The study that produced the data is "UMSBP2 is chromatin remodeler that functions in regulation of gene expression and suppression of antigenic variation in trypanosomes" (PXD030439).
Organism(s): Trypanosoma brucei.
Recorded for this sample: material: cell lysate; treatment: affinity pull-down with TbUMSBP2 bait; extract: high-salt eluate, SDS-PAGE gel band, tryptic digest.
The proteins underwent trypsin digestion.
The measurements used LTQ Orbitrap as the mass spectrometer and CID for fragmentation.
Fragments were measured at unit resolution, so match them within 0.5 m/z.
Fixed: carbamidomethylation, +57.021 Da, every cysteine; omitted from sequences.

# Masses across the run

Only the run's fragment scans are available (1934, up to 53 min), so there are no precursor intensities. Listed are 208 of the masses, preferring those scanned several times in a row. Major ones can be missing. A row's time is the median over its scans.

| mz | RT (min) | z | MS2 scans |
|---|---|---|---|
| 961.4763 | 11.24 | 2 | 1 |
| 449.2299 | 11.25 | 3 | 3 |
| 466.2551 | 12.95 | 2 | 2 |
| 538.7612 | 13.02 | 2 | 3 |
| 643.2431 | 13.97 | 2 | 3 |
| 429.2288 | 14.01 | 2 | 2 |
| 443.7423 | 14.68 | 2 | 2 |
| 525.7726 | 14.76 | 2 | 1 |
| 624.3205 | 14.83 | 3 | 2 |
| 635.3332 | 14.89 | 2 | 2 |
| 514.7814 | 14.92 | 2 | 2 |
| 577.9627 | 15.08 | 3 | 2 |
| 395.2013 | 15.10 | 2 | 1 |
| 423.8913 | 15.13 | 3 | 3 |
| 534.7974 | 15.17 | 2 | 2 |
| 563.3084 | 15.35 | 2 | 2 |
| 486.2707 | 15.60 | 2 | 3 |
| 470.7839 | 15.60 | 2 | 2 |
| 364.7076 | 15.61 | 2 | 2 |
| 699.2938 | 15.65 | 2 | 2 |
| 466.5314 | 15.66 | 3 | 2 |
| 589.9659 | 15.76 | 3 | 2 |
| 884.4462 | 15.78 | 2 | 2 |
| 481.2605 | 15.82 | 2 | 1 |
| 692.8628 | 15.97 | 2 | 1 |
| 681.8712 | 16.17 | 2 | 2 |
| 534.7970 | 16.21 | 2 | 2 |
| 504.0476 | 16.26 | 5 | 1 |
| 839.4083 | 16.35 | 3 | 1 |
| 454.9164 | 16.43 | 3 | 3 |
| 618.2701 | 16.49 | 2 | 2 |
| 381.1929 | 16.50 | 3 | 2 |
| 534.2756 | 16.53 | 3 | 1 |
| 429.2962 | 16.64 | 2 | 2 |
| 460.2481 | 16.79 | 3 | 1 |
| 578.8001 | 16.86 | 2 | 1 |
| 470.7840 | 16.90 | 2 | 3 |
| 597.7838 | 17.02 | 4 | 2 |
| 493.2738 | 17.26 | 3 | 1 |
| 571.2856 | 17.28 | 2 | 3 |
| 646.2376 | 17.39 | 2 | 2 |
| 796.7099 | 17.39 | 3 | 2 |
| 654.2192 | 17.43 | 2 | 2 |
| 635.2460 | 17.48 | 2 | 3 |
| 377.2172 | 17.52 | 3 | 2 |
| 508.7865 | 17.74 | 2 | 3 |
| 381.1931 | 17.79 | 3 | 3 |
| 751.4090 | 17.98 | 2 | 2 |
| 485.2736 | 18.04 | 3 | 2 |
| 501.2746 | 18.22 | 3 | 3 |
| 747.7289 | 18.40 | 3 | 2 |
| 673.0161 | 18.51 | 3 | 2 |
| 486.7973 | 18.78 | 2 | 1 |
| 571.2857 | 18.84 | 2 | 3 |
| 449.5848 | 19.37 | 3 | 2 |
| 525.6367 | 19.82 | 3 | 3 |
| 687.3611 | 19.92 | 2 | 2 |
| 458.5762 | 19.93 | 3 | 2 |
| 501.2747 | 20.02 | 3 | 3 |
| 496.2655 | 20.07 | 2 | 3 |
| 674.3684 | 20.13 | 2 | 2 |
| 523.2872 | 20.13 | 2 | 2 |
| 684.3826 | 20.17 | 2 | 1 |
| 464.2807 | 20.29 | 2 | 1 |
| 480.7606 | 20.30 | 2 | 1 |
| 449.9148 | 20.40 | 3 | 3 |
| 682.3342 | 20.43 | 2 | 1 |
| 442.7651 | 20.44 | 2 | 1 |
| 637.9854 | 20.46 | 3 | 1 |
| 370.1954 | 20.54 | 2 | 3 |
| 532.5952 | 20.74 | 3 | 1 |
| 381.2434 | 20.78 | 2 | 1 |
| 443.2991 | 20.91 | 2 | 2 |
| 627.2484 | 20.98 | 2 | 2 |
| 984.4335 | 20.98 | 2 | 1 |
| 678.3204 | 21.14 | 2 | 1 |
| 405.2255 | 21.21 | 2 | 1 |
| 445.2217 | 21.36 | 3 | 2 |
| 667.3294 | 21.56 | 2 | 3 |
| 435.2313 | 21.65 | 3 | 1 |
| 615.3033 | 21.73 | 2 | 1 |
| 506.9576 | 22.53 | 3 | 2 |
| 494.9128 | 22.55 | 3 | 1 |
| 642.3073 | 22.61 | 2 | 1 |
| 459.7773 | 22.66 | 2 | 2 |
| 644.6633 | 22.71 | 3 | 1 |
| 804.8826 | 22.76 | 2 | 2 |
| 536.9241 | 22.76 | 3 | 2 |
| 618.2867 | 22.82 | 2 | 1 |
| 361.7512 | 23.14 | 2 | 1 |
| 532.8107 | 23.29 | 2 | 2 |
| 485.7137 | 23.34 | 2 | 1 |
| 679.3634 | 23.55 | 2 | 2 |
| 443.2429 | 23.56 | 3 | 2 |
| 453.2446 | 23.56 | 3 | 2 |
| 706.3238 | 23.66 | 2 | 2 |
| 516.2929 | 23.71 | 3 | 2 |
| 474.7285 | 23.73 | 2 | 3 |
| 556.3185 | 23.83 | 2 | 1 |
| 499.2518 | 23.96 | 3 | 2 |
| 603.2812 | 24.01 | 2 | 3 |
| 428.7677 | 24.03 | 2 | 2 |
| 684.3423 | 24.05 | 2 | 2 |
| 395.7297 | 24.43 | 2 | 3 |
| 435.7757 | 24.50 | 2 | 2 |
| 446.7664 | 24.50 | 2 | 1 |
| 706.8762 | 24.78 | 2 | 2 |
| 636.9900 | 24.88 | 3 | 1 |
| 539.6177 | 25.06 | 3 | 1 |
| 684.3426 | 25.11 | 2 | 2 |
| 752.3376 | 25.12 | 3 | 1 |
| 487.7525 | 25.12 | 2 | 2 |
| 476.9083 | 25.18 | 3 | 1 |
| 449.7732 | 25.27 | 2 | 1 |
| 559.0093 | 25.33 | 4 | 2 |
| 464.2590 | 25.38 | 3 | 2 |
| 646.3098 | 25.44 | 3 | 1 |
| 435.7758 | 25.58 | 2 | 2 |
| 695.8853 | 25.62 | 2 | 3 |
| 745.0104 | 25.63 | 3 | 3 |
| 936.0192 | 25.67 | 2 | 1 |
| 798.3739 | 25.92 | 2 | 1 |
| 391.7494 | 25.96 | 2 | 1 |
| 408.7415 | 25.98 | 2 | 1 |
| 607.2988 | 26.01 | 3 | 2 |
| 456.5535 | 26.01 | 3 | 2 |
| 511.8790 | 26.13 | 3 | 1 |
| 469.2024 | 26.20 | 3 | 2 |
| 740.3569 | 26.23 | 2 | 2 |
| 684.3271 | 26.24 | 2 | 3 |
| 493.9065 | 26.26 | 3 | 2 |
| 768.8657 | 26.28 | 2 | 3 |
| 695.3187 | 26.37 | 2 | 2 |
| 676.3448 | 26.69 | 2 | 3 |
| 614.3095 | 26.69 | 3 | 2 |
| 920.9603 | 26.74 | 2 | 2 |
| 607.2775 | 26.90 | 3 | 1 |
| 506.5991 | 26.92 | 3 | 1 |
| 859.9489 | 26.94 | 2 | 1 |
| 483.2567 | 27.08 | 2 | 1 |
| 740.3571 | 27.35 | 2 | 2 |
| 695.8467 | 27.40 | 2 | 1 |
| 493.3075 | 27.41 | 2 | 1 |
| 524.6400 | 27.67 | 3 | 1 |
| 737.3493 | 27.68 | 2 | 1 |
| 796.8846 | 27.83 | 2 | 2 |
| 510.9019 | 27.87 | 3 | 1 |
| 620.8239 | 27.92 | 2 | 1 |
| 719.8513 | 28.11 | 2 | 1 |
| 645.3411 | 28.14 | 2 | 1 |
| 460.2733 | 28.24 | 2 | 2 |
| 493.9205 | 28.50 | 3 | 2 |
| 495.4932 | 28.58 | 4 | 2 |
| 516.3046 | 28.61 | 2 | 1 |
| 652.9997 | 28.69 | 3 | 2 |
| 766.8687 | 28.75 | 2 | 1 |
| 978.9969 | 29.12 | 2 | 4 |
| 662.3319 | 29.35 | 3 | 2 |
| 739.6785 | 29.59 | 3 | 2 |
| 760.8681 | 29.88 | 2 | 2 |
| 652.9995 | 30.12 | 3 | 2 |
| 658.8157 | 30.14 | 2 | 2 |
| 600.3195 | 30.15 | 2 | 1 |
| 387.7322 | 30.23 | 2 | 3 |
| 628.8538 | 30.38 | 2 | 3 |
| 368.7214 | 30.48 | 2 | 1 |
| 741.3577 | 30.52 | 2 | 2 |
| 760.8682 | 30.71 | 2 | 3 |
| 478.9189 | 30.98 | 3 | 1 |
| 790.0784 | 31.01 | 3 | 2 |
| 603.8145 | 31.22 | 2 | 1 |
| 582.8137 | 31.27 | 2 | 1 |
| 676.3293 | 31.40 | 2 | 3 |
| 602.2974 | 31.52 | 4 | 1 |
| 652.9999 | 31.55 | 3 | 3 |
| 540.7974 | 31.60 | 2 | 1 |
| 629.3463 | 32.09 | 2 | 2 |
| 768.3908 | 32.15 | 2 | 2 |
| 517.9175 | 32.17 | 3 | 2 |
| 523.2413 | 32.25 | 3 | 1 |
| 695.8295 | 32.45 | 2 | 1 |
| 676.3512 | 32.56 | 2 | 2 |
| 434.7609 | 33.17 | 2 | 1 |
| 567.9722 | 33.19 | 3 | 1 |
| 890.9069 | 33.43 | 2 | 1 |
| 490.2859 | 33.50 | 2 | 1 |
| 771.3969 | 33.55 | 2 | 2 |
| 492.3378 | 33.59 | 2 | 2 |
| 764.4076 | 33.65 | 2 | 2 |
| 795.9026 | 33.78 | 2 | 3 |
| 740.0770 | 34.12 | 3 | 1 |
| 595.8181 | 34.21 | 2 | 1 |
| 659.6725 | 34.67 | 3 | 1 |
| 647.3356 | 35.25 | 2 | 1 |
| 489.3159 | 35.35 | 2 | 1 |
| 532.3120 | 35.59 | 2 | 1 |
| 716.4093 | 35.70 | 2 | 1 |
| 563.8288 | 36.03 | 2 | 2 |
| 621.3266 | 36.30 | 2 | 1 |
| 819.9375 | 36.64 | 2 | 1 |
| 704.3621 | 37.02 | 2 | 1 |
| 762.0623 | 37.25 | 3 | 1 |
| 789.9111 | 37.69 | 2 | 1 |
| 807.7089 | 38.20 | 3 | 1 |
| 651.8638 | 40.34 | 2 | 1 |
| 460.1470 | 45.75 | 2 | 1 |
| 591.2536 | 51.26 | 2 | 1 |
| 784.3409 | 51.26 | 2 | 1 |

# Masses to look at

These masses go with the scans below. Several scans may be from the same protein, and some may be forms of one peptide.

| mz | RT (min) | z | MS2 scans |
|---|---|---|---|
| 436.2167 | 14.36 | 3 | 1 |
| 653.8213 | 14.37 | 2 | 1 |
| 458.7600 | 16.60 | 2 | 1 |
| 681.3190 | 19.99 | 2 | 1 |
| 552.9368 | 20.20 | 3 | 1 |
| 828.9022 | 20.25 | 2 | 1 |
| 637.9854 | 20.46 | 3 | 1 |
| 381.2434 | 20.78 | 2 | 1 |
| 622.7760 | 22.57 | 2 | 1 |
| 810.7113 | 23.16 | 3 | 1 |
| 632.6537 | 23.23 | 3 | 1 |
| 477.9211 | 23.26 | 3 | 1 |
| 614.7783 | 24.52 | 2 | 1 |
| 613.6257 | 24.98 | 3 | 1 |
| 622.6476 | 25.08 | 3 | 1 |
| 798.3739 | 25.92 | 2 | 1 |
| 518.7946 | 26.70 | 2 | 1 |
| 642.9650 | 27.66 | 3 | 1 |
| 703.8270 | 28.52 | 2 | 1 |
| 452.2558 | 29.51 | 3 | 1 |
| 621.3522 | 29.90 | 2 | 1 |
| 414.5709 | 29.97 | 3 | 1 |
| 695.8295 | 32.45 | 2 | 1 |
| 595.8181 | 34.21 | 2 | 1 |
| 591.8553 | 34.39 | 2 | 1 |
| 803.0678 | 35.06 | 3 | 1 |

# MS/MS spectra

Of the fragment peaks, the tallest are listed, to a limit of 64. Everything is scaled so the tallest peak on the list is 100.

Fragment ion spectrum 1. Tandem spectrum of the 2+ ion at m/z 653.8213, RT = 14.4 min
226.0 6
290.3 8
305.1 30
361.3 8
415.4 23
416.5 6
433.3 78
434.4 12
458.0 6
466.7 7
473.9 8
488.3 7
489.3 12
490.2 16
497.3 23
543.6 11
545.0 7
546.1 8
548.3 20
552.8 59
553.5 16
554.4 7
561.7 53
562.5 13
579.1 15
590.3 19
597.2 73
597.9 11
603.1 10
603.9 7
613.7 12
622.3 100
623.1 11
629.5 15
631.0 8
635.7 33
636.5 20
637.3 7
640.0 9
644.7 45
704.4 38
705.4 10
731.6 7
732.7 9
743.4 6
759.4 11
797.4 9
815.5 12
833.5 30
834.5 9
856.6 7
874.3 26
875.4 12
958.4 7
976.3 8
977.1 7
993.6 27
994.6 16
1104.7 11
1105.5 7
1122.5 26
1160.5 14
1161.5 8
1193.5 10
Top hit: IAECEGVDKGTK
Certainty: firm
Protein: Heat shock protein, mitochondrial, putative (Tb11.02.0250, Q386P5)
What each peak is:
305.1: y3
415.4: y4-18
416.5: y4-18 M+1
433.3: y4
434.4: y4 M+1
488.3: y9-18(2+)
497.3: y9(2+)
548.3: y5
552.8: y10-18(2+)
561.7: y10(2+)
597.2: y11(2+)
644.7: precursor-18(2+)
704.4: y7
705.4: y7 M+1
759.4: b7
833.5: y8
834.5: y8 M+1
874.3: b8
875.4: b8 M+1
993.6: y9
994.6: y9 M+1
1122.5: y10
1160.5: b11
1161.5: b11 M+1
1193.5: y11

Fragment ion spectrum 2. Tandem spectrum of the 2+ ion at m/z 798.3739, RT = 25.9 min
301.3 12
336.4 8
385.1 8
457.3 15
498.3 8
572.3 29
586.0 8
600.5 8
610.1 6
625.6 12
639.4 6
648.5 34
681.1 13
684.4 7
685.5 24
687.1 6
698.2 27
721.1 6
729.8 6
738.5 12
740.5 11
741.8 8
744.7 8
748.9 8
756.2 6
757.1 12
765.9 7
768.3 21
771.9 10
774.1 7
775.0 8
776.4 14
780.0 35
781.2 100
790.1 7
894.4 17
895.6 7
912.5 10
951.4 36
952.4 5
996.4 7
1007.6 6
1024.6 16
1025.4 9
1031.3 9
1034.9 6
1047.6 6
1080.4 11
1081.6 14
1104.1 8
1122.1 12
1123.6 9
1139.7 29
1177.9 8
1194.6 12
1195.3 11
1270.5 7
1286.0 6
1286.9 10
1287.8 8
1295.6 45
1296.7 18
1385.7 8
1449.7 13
Top hit: NSVTNEEHIDFYK
Certainty: firm
Protein: Heat shock protein, mitochondrial, putative (Tb11.02.0250, Q386P5)
What each peak is:
301.3: b3
385.1: b4-17
457.3: y3
498.3: b5-18
572.3: y4
639.4: y10-18(2+)
648.5: y10(2+)
685.5: y5
698.2: y11(2+)
741.8: y12(2+)
756.2: b7-18
894.4: b8-17
895.6: b8-17 M+1
951.4: y7
952.4: y7 M+1
1007.6: b9-17
1024.6: b9
1080.4: y8
1139.7: b10
1194.6: y9
1286.9: b11
1287.8: b11 M+1
1295.6: y10
1296.7: y10 M+1
1449.7: b12

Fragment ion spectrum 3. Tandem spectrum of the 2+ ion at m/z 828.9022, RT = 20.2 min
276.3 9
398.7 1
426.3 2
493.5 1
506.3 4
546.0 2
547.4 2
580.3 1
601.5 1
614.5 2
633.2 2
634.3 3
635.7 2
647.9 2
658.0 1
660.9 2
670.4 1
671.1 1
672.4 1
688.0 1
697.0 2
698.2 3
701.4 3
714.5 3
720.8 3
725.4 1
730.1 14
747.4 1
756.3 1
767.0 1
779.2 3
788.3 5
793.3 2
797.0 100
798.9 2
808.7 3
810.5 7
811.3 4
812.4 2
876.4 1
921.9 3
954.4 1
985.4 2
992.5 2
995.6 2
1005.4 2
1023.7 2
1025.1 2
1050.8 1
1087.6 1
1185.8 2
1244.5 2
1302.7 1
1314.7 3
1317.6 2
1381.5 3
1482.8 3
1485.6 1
Top hit: VVGSAEEM(ox)GFKTETR
Certainty: firm
Protein: Heat shock protein, mitochondrial, putative (Tb11.02.0250, Q386P5)
What each peak is:
276.3: y2
506.3: y4
634.3: y5
701.4: y12(2+)
730.1: y13(2+)
985.4: y8
995.6: a10
1023.7: b10
1314.7: y11
1381.5: b13
1482.8: b14

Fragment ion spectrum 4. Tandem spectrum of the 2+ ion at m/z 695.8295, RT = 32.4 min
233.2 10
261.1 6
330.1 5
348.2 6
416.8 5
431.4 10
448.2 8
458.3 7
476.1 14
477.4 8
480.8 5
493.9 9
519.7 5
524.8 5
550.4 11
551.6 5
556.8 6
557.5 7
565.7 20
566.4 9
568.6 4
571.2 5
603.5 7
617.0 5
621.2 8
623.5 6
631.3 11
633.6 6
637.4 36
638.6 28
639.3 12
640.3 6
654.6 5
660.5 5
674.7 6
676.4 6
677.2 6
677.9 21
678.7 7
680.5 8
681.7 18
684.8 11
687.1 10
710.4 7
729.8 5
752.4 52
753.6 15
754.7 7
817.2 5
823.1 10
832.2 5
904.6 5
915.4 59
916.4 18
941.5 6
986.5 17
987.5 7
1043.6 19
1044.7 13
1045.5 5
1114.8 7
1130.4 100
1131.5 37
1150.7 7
Top hit: FISGAYDSPMFR
Certainty: firm
Protein: Heat shock protein, mitochondrial, putative (Tb11.02.0250, Q386P5)
What each peak is:
233.2: a2
261.1: b2
330.1: b3-18
348.2: b3
448.2: a5
458.3: b5-18
493.9: y8(2+)
550.4: y4
565.7: y10(2+)
637.4: y5
639.3: b6
640.3: b6 M+1
687.1: precursor-18(2+)
752.4: y6
915.4: y7
916.4: y7 M+1
986.5: y8
987.5: y8 M+1
1043.6: y9
1044.7: y9 M+1
1130.4: y10
1131.5: y10 M+1

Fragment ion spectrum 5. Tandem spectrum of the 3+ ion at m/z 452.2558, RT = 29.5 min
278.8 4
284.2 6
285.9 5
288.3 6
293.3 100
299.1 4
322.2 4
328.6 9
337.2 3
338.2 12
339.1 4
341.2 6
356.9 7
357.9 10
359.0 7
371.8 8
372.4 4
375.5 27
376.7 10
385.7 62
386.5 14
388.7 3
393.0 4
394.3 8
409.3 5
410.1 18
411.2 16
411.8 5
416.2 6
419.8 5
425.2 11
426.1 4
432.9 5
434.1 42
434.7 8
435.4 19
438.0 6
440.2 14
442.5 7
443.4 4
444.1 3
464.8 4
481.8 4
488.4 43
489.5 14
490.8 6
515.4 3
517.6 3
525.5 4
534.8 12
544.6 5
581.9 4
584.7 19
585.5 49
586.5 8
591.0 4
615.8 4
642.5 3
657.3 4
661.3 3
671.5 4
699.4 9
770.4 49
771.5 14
Top hit: LHYAVDAPLSIR
Certainty: firm
Protein: Heat shock protein, mitochondrial, putative (Tb11.02.0250, Q386P5)
What each peak is:
288.3: y2
328.6: y6(2+)
375.5: y3
376.7: y3 M+1
385.7: b7(2+)
425.2: b8-18(2+)
434.1: b8(2+)
488.4: y4
489.5: y4 M+1
585.5: y5
586.5: y5 M+1
699.4: b6
770.4: b7

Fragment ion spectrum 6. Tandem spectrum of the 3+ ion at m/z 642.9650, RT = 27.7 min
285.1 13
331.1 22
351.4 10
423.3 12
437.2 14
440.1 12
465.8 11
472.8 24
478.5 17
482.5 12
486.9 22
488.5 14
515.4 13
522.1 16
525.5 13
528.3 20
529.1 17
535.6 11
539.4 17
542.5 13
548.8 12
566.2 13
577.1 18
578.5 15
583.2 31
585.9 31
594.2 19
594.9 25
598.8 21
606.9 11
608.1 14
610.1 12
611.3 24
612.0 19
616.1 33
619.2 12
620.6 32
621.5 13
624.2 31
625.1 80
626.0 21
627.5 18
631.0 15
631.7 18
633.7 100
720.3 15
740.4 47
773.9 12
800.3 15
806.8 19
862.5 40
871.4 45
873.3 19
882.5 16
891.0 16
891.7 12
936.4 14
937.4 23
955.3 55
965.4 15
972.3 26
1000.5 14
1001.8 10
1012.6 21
Top hit: ANEDSEKVVGSAEEMGFK
Certainty: firm
Protein: Heat shock protein, mitochondrial, putative (Tb11.02.0250, Q386P5)
What each peak is:
437.2: b8(2+)
486.9: b9(2+)
515.4: b10(2+)
594.2: b12(2+) or y5-17
611.3: y5
740.4: y6
806.8: y15(2+)
871.4: y16(2+)
873.3: b8
891.0: b17(2+)
955.3: y9
972.3: b9

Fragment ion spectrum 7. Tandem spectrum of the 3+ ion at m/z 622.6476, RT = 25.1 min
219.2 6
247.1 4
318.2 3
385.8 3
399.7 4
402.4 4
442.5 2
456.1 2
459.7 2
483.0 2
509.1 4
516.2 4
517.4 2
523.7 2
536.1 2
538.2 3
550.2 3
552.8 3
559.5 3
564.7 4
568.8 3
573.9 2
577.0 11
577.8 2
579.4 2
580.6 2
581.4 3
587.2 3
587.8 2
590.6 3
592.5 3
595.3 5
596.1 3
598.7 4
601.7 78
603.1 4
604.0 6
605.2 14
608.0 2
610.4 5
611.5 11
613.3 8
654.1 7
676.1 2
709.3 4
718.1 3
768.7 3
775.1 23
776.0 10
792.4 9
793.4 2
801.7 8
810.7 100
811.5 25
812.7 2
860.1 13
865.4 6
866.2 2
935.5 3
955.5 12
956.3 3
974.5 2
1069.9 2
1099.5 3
Top hit: M(ox)VANQTHIYYINAPSK
Certainty: firm
Protein: Heat shock protein, mitochondrial, putative (Tb11.02.0250, Q386P5)
What each peak is:
219.2: a2
247.1: b2
318.2: b3
399.7: b7(2+)
402.4: y4
516.2: y5
775.1: y13(2+)
792.4: y7
793.4: y7 M+1
801.7: y14-18(2+) or y14-17(2+)
810.7: y14(2+)
860.1: y15(2+)
955.5: y8
956.3: y8 M+1

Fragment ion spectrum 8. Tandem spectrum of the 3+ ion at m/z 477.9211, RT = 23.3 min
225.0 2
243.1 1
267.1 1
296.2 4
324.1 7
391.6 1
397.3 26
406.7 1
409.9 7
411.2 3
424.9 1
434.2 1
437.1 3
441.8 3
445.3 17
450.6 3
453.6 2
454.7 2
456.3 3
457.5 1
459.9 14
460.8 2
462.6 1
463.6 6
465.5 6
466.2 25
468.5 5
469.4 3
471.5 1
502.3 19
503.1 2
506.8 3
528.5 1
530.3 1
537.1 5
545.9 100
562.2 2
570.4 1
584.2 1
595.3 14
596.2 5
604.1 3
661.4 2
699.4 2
Top hit: ELVSNASDALEKR
Certainty: good
Protein: Heat shock protein, mitochondrial, putative (Tb11.02.0250, Q386P5)
What each peak is:
397.3: y11(3+)
409.9: y7(2+)
411.2: b4-18
445.3: y8(2+)
502.3: y9(2+)
545.9: y10(2+)
595.3: y11(2+)

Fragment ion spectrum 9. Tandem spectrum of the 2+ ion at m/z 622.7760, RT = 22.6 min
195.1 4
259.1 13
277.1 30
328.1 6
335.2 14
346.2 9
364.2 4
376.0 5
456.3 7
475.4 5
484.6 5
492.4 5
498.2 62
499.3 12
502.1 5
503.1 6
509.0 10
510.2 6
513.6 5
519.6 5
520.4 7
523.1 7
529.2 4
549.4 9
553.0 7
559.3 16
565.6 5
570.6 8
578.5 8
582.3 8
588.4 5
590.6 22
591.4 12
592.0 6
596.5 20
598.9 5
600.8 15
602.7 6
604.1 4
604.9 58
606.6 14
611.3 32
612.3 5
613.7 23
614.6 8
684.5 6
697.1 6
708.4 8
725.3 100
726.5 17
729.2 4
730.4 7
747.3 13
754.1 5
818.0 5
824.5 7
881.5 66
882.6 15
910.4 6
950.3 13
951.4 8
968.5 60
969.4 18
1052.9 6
Top hit: M(ox)ESGVNLYCR
Certainty: firm
Protein: Heat shock protein, mitochondrial, putative (Tb11.02.0250, Q386P5)
What each peak is:
259.1: b2-18
277.1: b2
335.2: y2
346.2: b3-18
364.2: b3
498.2: y3
499.3: y3 M+1
502.1: b5-18
549.4: y9(2+)
611.3: y4
612.3: y4 M+1
613.7: precursor-18(2+)
725.3: y5
726.5: y5 M+1
747.3: b7
824.5: y6
881.5: y7
882.6: y7 M+1
910.4: b8
968.5: y8
969.4: y8 M+1

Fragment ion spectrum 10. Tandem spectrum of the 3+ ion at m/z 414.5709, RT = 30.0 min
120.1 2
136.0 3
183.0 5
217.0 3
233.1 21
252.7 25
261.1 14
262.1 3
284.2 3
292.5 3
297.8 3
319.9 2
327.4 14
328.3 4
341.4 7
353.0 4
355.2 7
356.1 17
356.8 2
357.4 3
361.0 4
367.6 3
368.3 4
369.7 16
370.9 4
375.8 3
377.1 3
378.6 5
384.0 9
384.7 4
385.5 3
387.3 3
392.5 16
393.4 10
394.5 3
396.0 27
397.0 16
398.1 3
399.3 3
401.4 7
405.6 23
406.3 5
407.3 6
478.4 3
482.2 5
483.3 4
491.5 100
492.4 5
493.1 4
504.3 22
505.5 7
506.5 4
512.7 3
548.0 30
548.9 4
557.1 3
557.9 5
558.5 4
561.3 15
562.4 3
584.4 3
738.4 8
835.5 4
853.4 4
Top hit: FIKEYGPFLK
Certainty: firm
Protein: Heat shock protein, mitochondrial, putative (Tb11.02.0250, Q386P5)
What each peak is:
136.0: immonium Y
233.1: a2
252.7: y4(2+)
261.1: b2
369.7: b6(2+)
407.3: y3
491.5: y8(2+)
504.3: y4
505.5: y4 M+1
548.0: y9(2+)
561.3: y5
562.4: y5 M+1
738.4: b6
853.4: y7

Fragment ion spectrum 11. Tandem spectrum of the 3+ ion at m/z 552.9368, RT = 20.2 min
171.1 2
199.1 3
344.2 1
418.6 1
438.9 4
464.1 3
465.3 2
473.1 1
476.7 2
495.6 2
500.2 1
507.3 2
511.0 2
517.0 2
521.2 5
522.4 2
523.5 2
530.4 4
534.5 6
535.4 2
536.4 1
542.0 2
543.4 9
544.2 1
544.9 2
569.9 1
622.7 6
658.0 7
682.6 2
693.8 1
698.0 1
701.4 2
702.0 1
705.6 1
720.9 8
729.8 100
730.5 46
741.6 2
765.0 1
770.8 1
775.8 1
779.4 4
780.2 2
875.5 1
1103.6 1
Top hit: VVGSAEEM(ox)GFKTETR
Certainty: firm
Protein: Heat shock protein, mitochondrial, putative (Tb11.02.0250, Q386P5)
What each peak is:
199.1: b2
543.4: b6
622.7: y10(2+)
658.0: y11(2+)
701.4: y12(2+)
720.9: y13-18(2+)
729.8: y13(2+)
779.4: y14(2+)

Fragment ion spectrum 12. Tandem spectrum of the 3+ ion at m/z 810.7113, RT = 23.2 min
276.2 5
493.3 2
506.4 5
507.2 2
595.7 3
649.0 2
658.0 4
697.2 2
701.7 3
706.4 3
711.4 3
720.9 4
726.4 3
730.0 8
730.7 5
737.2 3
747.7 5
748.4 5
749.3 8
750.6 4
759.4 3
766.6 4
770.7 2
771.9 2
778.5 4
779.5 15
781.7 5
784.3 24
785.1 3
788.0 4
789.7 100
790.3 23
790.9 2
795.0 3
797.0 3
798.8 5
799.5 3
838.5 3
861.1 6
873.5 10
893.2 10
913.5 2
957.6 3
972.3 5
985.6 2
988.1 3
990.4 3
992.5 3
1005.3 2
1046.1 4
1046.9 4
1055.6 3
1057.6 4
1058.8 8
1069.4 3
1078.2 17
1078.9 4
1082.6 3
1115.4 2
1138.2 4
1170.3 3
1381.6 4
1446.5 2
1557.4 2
Relative to scan 3, this peptide measures about 773.32 Da heavier. Shared peaks include scan 3's y2, y4, y8, y12(2+) and y13(2+).
Top hit: ANEDSEKVVGSAEEM(ox)GFKTETR
Certainty: firm
Protein: Heat shock protein, mitochondrial, putative (Tb11.02.0250, Q386P5)
What each peak is:
276.2: y2
493.3: y8(2+)
506.4: y4
658.0: y11(2+)
701.7: y12(2+)
730.0: y13(2+)
779.5: y14(2+)
797.0: b15(2+)
838.5: y7
873.5: b8
893.2: y16(2+)
957.6: y17(2+)
985.6: y8
1058.8: y19(2+)
1078.2: b20(2+)

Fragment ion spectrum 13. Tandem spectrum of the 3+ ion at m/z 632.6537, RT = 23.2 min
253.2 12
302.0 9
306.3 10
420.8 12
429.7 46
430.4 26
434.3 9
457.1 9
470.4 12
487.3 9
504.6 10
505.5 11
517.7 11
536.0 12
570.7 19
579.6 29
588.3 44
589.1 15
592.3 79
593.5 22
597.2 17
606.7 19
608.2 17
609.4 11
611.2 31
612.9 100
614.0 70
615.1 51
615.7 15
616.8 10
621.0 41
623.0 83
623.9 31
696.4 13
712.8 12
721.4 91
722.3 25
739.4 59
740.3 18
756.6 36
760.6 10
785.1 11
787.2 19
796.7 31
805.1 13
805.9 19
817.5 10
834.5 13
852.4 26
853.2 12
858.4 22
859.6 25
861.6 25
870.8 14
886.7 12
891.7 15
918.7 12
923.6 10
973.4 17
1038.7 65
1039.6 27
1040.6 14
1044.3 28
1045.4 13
Top hit: LRDSPAVIADHESAQMR
Certainty: firm
Protein: Heat shock protein, mitochondrial, putative (Tb11.02.0250, Q386P5)
What each peak is:
253.2: b2-17 or y4(2+)
306.3: y2
434.3: y3
487.3: y8(2+) or y4-18
579.6: y10(2+) or b11-18(2+)
588.3: b11(2+)
592.3: y5
593.5: y5 M+1
696.4: b13(2+)
712.8: y13(2+)
721.4: y6
722.3: y6 M+1
739.4: b7
740.3: b7 M+1
756.6: y14(2+)
852.4: b8 or b16-18(2+)
858.4: y7
861.6: b16(2+)
923.6: b9
973.4: y8
1038.7: b10
1039.6: b10 M+1
1044.3: y9
1045.4: y9 M+1

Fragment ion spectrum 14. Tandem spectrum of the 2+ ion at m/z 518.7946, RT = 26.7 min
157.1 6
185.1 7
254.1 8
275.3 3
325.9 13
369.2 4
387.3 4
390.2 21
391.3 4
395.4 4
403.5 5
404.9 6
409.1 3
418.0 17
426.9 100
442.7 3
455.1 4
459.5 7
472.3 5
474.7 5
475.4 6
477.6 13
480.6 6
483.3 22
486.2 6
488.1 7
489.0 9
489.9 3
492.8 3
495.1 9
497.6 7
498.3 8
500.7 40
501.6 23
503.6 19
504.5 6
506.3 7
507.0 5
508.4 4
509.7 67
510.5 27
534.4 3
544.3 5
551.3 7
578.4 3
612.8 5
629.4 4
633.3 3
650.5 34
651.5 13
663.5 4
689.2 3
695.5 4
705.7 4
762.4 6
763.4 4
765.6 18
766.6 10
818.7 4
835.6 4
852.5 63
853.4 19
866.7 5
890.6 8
Top hit: ALSDFISKR
Certainty: firm
Protein: Heat shock protein, mitochondrial, putative (Tb11.02.0250, Q386P5)
What each peak is:
185.1: b2
254.1: b3-18
325.9: y5(2+)
369.2: b4-18
387.3: b4
390.2: y3
391.3: y3 M+1
418.0: y7-18(2+)
426.9: y7(2+)
483.3: y8(2+)
503.6: y4
504.5: y4 M+1
509.7: precursor-18(2+)
534.4: b5
629.4: b6-18
650.5: y5
651.5: y5 M+1
765.6: y6
766.6: y6 M+1
852.5: y7
853.4: y7 M+1

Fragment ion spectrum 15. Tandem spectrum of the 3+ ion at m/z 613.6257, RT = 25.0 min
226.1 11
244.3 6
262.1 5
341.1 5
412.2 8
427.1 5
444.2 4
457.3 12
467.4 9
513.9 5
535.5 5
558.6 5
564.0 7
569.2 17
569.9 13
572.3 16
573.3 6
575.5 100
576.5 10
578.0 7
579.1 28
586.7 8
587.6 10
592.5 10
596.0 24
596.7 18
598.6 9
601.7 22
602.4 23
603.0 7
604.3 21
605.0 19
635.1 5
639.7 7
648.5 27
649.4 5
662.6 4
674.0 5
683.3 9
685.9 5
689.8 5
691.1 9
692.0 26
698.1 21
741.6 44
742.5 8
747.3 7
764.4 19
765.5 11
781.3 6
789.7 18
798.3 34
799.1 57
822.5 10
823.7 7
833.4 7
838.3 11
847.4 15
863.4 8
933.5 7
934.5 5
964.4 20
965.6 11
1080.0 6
Relative to scan 2, the neutral mass is about 243.12 Da heavier. The peaks in common include scan 2's y3, y4, y10(2+), y11(2+) and y12(2+).
Top hit: DKNSVTNEEHIDFYK
Certainty: firm
Protein: Heat shock protein, mitochondrial, putative (Tb11.02.0250, Q386P5)
What each peak is:
226.1: b2-18
244.3: b2
341.1: b3-17
457.3: y3
467.4: y7-18(2+)
572.3: y4
573.3: y4 M+1
575.5: y14(3+)
578.0: b10(2+)
648.5: y10(2+)
692.0: b12(2+)
698.1: y11(2+)
741.6: y12(2+)
798.3: y13(2+)
822.5: y6
847.4: b14(2+)
933.5: y7-18

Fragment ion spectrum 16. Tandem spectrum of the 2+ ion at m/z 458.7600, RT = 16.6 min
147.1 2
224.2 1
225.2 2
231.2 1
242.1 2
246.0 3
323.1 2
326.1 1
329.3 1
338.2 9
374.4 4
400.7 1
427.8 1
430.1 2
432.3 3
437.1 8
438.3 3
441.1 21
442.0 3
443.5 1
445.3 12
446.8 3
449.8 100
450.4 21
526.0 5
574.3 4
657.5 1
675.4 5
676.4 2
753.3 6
Top hit: QLTEAQVK
Certainty: firm
Protein: Heat shock protein, mitochondrial, putative (Tb11.02.0250, Q386P5)
What each peak is:
147.1: y1
225.2: b2-17
246.0: y2
338.2: y6(2+)
374.4: y3
445.3: y4
449.8: precursor-18(2+)
574.3: y5
675.4: y6
676.4: y6 M+1
753.3: b7-17

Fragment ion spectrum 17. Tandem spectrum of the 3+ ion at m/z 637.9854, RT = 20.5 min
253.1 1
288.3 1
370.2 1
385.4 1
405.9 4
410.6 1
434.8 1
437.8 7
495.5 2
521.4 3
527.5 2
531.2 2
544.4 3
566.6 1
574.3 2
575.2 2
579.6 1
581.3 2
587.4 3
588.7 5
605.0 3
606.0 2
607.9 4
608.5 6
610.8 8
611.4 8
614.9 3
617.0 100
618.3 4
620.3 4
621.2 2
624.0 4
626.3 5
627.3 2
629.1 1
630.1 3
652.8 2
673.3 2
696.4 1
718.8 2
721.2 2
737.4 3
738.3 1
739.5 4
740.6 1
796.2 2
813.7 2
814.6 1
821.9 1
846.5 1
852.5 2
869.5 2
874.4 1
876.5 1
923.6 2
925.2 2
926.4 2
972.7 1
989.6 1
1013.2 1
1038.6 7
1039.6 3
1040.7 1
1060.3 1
Compared with scan 13, the neutral mass is about 16.00 Da heavier. Shared peaks include scan 13's b7 and b10. Moved by the same mass: scan 13's y6 to 737.4.
Top hit: LRDSPAVIADHESAQM(ox)R
Certainty: firm
Protein: Heat shock protein, mitochondrial, putative (Tb11.02.0250, Q386P5)
What each peak is:
437.8: y7(2+)
521.4: y4
587.4: y10(2+)
652.8: b12(2+)
737.4: y6
738.3: y6 M+1
739.5: b7
740.6: b7 M+1
852.5: b8
1038.6: b10
1039.6: b10 M+1

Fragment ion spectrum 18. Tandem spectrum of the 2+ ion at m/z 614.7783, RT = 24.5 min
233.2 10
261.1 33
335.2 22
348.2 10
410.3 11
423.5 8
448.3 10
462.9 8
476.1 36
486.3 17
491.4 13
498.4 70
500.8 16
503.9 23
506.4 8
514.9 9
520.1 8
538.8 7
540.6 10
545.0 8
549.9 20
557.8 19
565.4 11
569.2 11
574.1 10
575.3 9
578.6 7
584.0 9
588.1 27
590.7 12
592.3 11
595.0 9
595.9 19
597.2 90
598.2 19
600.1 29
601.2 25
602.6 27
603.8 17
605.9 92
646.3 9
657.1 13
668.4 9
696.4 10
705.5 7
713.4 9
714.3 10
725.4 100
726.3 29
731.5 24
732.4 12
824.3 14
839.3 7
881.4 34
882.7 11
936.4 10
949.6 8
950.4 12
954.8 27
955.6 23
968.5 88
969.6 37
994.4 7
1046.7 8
Against scan 9, the neutral mass is about 16.00 Da lighter. The peaks in common include that scan's y2, y3, y5, y6, y7 and y8. Shifted by that mass: that scan's b2 to 261.1, b3 to 348.2, b7 to 731.5.
Top hit: MESGVNLYCR
Certainty: firm
Protein: Heat shock protein, mitochondrial, putative (Tb11.02.0250, Q386P5)
What each peak is:
233.2: a2
261.1: b2
335.2: y2
348.2: b3
486.3: b5-18
498.4: y3
605.9: precursor-18(2+)
713.4: b7-18
714.3: b7-17
725.4: y5
726.3: y5 M+1
731.5: b7
732.4: b7 M+1
824.3: y6
881.4: y7
950.4: y8-18
968.5: y8
969.6: y8 M+1

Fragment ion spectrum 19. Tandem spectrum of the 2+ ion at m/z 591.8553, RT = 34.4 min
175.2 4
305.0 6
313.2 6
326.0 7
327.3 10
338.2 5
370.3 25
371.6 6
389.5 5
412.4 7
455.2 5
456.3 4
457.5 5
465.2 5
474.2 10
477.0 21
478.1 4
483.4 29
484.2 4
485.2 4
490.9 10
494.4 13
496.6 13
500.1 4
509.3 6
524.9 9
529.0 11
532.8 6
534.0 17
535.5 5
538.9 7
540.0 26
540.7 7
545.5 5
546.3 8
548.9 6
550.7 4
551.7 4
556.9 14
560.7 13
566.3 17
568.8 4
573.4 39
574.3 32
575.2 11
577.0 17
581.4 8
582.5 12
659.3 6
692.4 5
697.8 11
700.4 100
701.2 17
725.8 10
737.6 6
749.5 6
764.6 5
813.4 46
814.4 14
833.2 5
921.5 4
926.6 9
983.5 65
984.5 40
Top hit: AKGILPEWLR
Certainty: firm
Protein: Heat shock protein, mitochondrial, putative (Tb11.02.0250, Q386P5)
What each peak is:
175.2: y1
370.3: b4
474.2: y3
483.4: b5
484.2: b5 M+1
692.4: b7-17
700.4: y5
701.2: y5 M+1
813.4: y6
814.4: y6 M+1
926.6: y7
983.5: y8
984.5: y8 M+1

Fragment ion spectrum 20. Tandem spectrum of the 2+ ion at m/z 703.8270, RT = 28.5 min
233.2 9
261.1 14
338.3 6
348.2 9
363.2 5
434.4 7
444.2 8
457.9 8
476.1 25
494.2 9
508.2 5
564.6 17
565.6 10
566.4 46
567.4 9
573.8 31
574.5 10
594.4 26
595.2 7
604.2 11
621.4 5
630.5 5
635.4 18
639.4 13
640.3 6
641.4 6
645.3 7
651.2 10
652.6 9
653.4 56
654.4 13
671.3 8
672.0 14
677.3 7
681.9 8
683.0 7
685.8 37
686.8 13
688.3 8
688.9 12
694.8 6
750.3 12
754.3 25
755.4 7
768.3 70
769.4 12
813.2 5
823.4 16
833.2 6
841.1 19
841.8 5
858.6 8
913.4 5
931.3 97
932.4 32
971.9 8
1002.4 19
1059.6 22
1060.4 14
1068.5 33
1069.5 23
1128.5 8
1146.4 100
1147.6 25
Relative to scan 4, this peptide measures about 15.99 Da heavier. Shared peaks include scan 4's b2, b3 and b6. Moved by the same mass: scan 4's y4 to 566.4, y5 to 653.4, y6 to 768.3, y7 to 931.3, y8 to 1002.4.
Top hit: FISGAYDSPM(ox)FR
Certainty: firm
Protein: Heat shock protein, mitochondrial, putative (Tb11.02.0250, Q386P5)
What each peak is:
233.2: a2
261.1: b2
348.2: b3
476.1: b5
566.4: y4
567.4: y4 M+1
573.8: y10(2+)
630.5: y11(2+)
639.4: b6
640.3: b6 M+1
653.4: y5
654.4: y5 M+1
694.8: precursor-18(2+)
750.3: y6-18
754.3: b7
755.4: b7 M+1
768.3: y6
769.4: y6 M+1
823.4: b8-18
841.1: b8
913.4: y7-18
931.3: y7
932.4: y7 M+1
1002.4: y8
1059.6: y9
1060.4: y9 M+1
1128.5: y10-18
1146.4: y10
1147.6: y10 M+1

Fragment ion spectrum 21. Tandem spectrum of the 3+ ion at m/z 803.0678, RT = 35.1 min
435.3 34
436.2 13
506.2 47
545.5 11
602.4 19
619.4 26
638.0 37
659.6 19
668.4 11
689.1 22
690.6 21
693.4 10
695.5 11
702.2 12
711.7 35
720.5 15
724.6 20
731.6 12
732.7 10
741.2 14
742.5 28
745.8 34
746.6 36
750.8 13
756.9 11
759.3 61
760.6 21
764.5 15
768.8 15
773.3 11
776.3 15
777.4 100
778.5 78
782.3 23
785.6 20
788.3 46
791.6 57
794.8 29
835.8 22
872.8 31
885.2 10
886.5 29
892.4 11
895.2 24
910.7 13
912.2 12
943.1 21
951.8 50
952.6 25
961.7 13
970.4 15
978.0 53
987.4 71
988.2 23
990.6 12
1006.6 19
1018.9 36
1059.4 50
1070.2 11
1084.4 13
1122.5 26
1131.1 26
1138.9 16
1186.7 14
Top hit: DTGIGMTREELAENLGTIAGSGSK
Certainty: firm
Protein: Heat shock protein, mitochondrial, putative (Tb11.02.0250, Q386P5)
What each peak is:
435.3: y5
436.2: y5 M+1
506.2: y6
602.4: b11(2+) or y7-17
619.4: y7
638.0: b12(2+)
659.6: y14(2+)
720.5: y8
759.3: b14(2+)
777.4: y9
788.3: y16(2+)
895.2: b17(2+)
951.8: b18(2+)
961.7: b9
987.4: b19(2+)
1059.4: b21(2+)
1131.1: b23(2+)

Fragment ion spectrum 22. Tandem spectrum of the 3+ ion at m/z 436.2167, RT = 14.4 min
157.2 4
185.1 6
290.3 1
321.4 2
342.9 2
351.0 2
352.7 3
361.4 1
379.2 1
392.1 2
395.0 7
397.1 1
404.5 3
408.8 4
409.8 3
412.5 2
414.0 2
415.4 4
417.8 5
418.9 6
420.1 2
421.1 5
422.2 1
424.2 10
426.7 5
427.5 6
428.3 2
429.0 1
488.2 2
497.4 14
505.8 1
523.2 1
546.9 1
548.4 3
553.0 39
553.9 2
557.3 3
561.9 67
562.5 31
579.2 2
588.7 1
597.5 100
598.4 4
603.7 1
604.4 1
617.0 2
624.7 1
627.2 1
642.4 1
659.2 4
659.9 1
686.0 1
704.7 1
Same neutral mass as scan 1, in a different charge state and at about the same time. The peaks in common include scan 1's y5, y9(2+), y10(2+) and y11(2+).
Top hit: IAECEGVDKGTK
Certainty: firm
Protein: Heat shock protein, mitochondrial, putative (Tb11.02.0250, Q386P5)
What each peak is:
157.2: a2
185.1: b2
352.7: y7(2+)
497.4: y9(2+)
548.4: y5
553.0: y10-18(2+)
561.9: y10(2+)
597.5: y11(2+)

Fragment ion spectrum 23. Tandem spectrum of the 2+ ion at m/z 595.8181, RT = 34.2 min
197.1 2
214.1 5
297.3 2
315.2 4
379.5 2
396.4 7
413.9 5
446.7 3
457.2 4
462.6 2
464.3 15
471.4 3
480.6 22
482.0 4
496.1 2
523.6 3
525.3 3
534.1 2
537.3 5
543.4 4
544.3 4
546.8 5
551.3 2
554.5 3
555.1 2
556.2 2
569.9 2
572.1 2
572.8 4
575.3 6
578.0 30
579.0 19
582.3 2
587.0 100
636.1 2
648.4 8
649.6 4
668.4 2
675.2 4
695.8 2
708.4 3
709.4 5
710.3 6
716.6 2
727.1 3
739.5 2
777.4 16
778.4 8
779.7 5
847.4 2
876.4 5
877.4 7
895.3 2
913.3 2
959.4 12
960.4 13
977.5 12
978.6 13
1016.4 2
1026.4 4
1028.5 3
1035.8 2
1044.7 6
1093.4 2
Top hit: VNTVEALWMK
Certainty: firm
Protein: Heat shock protein, mitochondrial, putative (Tb11.02.0250, Q386P5)
What each peak is:
197.1: b2-17
214.1: b2
315.2: b3
464.3: y3
525.3: b5-18
587.0: precursor-18(2+)
648.4: y5
709.4: b7-18
710.3: b7-17
777.4: y6
778.4: y6 M+1
876.4: y7
960.4: y8-17
977.5: y8
1026.4: b9-18

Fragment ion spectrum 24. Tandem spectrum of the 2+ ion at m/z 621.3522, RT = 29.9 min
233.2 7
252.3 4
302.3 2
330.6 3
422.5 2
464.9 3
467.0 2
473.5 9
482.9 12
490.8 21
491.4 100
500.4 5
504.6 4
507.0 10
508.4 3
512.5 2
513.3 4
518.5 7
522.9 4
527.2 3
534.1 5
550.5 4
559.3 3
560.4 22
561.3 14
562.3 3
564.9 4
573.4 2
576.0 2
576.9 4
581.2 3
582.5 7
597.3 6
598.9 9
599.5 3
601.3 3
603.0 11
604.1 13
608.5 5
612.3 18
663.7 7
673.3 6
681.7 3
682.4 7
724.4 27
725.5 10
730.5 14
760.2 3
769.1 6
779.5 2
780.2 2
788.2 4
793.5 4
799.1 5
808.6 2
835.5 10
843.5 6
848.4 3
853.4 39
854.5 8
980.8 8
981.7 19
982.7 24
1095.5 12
Top hit: FIKEYGPFLK
Certainty: firm
Protein: Heat shock protein, mitochondrial, putative (Tb11.02.0250, Q386P5)
What each peak is:
233.2: a2
491.4: y8(2+)
500.4: b4-18
518.5: b4
612.3: precursor-18(2+)
724.4: y6
725.5: y6 M+1
835.5: b7
853.4: y7
854.5: y7 M+1
981.7: y8
982.7: b8
1095.5: b9

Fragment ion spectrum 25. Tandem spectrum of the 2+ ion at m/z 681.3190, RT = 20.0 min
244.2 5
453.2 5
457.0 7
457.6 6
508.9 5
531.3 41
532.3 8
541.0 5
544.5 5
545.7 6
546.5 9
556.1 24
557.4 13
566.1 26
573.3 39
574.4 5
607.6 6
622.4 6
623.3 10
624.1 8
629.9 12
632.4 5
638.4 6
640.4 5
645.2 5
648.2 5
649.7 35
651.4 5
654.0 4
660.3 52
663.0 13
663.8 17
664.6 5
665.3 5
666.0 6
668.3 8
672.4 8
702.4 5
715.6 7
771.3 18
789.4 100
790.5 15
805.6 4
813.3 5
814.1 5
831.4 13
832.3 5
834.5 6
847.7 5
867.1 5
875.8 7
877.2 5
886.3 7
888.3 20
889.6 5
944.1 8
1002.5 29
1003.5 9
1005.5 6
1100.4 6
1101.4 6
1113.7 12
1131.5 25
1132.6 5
Top hit: MVENVEEPTADK
Certainty: firm
Protein: Heat shock protein, mitochondrial, putative (Tb11.02.0250, Q386P5)
What each peak is:
244.2: y2-18
531.3: y5
532.3: y5 M+1
556.1: b5-17
557.4: y10-18(2+)
573.3: b5
574.4: b5 M+1
660.3: y6
672.4: precursor-18(2+)
702.4: b6
789.4: y7
790.5: y7 M+1
813.3: b7-18
831.4: b7
832.3: b7 M+1
888.3: y8
1002.5: y9
1003.5: y9 M+1
1100.4: b10
1131.5: y10
1132.6: y10 M+1

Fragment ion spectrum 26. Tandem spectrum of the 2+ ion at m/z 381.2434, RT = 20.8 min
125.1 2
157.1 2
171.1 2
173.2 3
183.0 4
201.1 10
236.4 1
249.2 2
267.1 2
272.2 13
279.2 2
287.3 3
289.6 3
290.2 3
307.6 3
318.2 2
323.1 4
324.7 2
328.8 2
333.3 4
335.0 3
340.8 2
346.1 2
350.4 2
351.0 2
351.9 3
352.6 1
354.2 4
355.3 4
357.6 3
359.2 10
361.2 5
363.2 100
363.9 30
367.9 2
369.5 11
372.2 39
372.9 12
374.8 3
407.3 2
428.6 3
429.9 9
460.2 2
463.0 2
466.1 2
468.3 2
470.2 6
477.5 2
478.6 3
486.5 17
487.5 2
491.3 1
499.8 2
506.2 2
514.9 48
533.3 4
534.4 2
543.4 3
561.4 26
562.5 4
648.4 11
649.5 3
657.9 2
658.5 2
Top hit: LSTVLTK
Certainty: tentative
Protein: Heat shock protein, mitochondrial, putative (Tb11.02.0250, Q386P5), if the peptide is right
What each peak is:
173.2: a2
183.0: b2-18
201.1: b2
272.2: y5-18(2+)
361.2: y3
372.2: precursor-18(2+)
543.4: y5-18
561.4: y5
562.5: y5 M+1
648.4: y6
649.5: y6 M+1

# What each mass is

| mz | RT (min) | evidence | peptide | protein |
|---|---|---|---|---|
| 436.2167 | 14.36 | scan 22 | IAECEGVDKGTK | Heat shock protein, mitochondrial, putative (Q386P5) |
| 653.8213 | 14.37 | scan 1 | IAECEGVDKGTK | Heat shock protein, mitochondrial, putative (Q386P5) |
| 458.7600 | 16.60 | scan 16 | QLTEAQVK | Heat shock protein, mitochondrial, putative (Q386P5) |
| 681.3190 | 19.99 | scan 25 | MVENVEEPTADK | Heat shock protein, mitochondrial, putative (Q386P5) |
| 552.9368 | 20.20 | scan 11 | VVGSAEEM(ox)GFKTETR | Heat shock protein, mitochondrial, putative (Q386P5) |
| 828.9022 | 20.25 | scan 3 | VVGSAEEM(ox)GFKTETR | Heat shock protein, mitochondrial, putative (Q386P5) |
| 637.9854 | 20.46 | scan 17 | LRDSPAVIADHESAQM(ox)R | Heat shock protein, mitochondrial, putative (Q386P5) |
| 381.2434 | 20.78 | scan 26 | LSTVLTK (only a guess) | Heat shock protein, mitochondrial, putative (Q386P5), if the peptide is right |
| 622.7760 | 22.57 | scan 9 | M(ox)ESGVNLYCR | Heat shock protein, mitochondrial, putative (Q386P5) |
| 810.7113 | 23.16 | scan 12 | ANEDSEKVVGSAEEM(ox)GFKTETR | Heat shock protein, mitochondrial, putative (Q386P5) |
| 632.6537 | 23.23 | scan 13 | LRDSPAVIADHESAQMR | Heat shock protein, mitochondrial, putative (Q386P5) |
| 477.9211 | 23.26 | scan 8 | ELVSNASDALEKR | Heat shock protein, mitochondrial, putative (Q386P5) |
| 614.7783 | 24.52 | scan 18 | MESGVNLYCR | Heat shock protein, mitochondrial, putative (Q386P5) |
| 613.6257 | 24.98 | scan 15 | DKNSVTNEEHIDFYK | Heat shock protein, mitochondrial, putative (Q386P5) |
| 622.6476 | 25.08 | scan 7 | M(ox)VANQTHIYYINAPSK | Heat shock protein, mitochondrial, putative (Q386P5) |
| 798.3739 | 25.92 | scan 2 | NSVTNEEHIDFYK | Heat shock protein, mitochondrial, putative (Q386P5) |
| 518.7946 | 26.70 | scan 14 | ALSDFISKR | Heat shock protein, mitochondrial, putative (Q386P5) |
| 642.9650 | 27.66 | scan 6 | ANEDSEKVVGSAEEMGFK | Heat shock protein, mitochondrial, putative (Q386P5) |
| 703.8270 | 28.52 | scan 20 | FISGAYDSPM(ox)FR | Heat shock protein, mitochondrial, putative (Q386P5) |
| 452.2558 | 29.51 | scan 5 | LHYAVDAPLSIR | Heat shock protein, mitochondrial, putative (Q386P5) |
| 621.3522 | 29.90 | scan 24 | FIKEYGPFLK | Heat shock protein, mitochondrial, putative (Q386P5) |
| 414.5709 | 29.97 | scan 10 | FIKEYGPFLK | Heat shock protein, mitochondrial, putative (Q386P5) |
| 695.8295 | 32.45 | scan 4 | FISGAYDSPMFR | Heat shock protein, mitochondrial, putative (Q386P5) |
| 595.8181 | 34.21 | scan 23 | VNTVEALWMK | Heat shock protein, mitochondrial, putative (Q386P5) |
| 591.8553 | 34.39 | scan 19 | AKGILPEWLR | Heat shock protein, mitochondrial, putative (Q386P5) |
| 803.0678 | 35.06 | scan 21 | DTGIGMTREELAENLGTIAGSGSK | Heat shock protein, mitochondrial, putative (Q386P5) |

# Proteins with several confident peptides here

- Scans 1, 2, 3, 4, 5, 6, 7, 8, 9, 10, 11, 12, 13, 14, 15, 16, 17, 18, 19, 20, 21, 22, 23, 24 and 25: 19 peptides of Heat shock protein, mitochondrial, putative (Tb11.02.0250, Q386P5). These scans cover residues 103-124, 144-156, 193-216, 280-291, 331-379, 397-406, 414-423, 478-487, 527-542, 616-632, 646-662 and 742-753 of its 753 residues. Scan 26 may belong here too.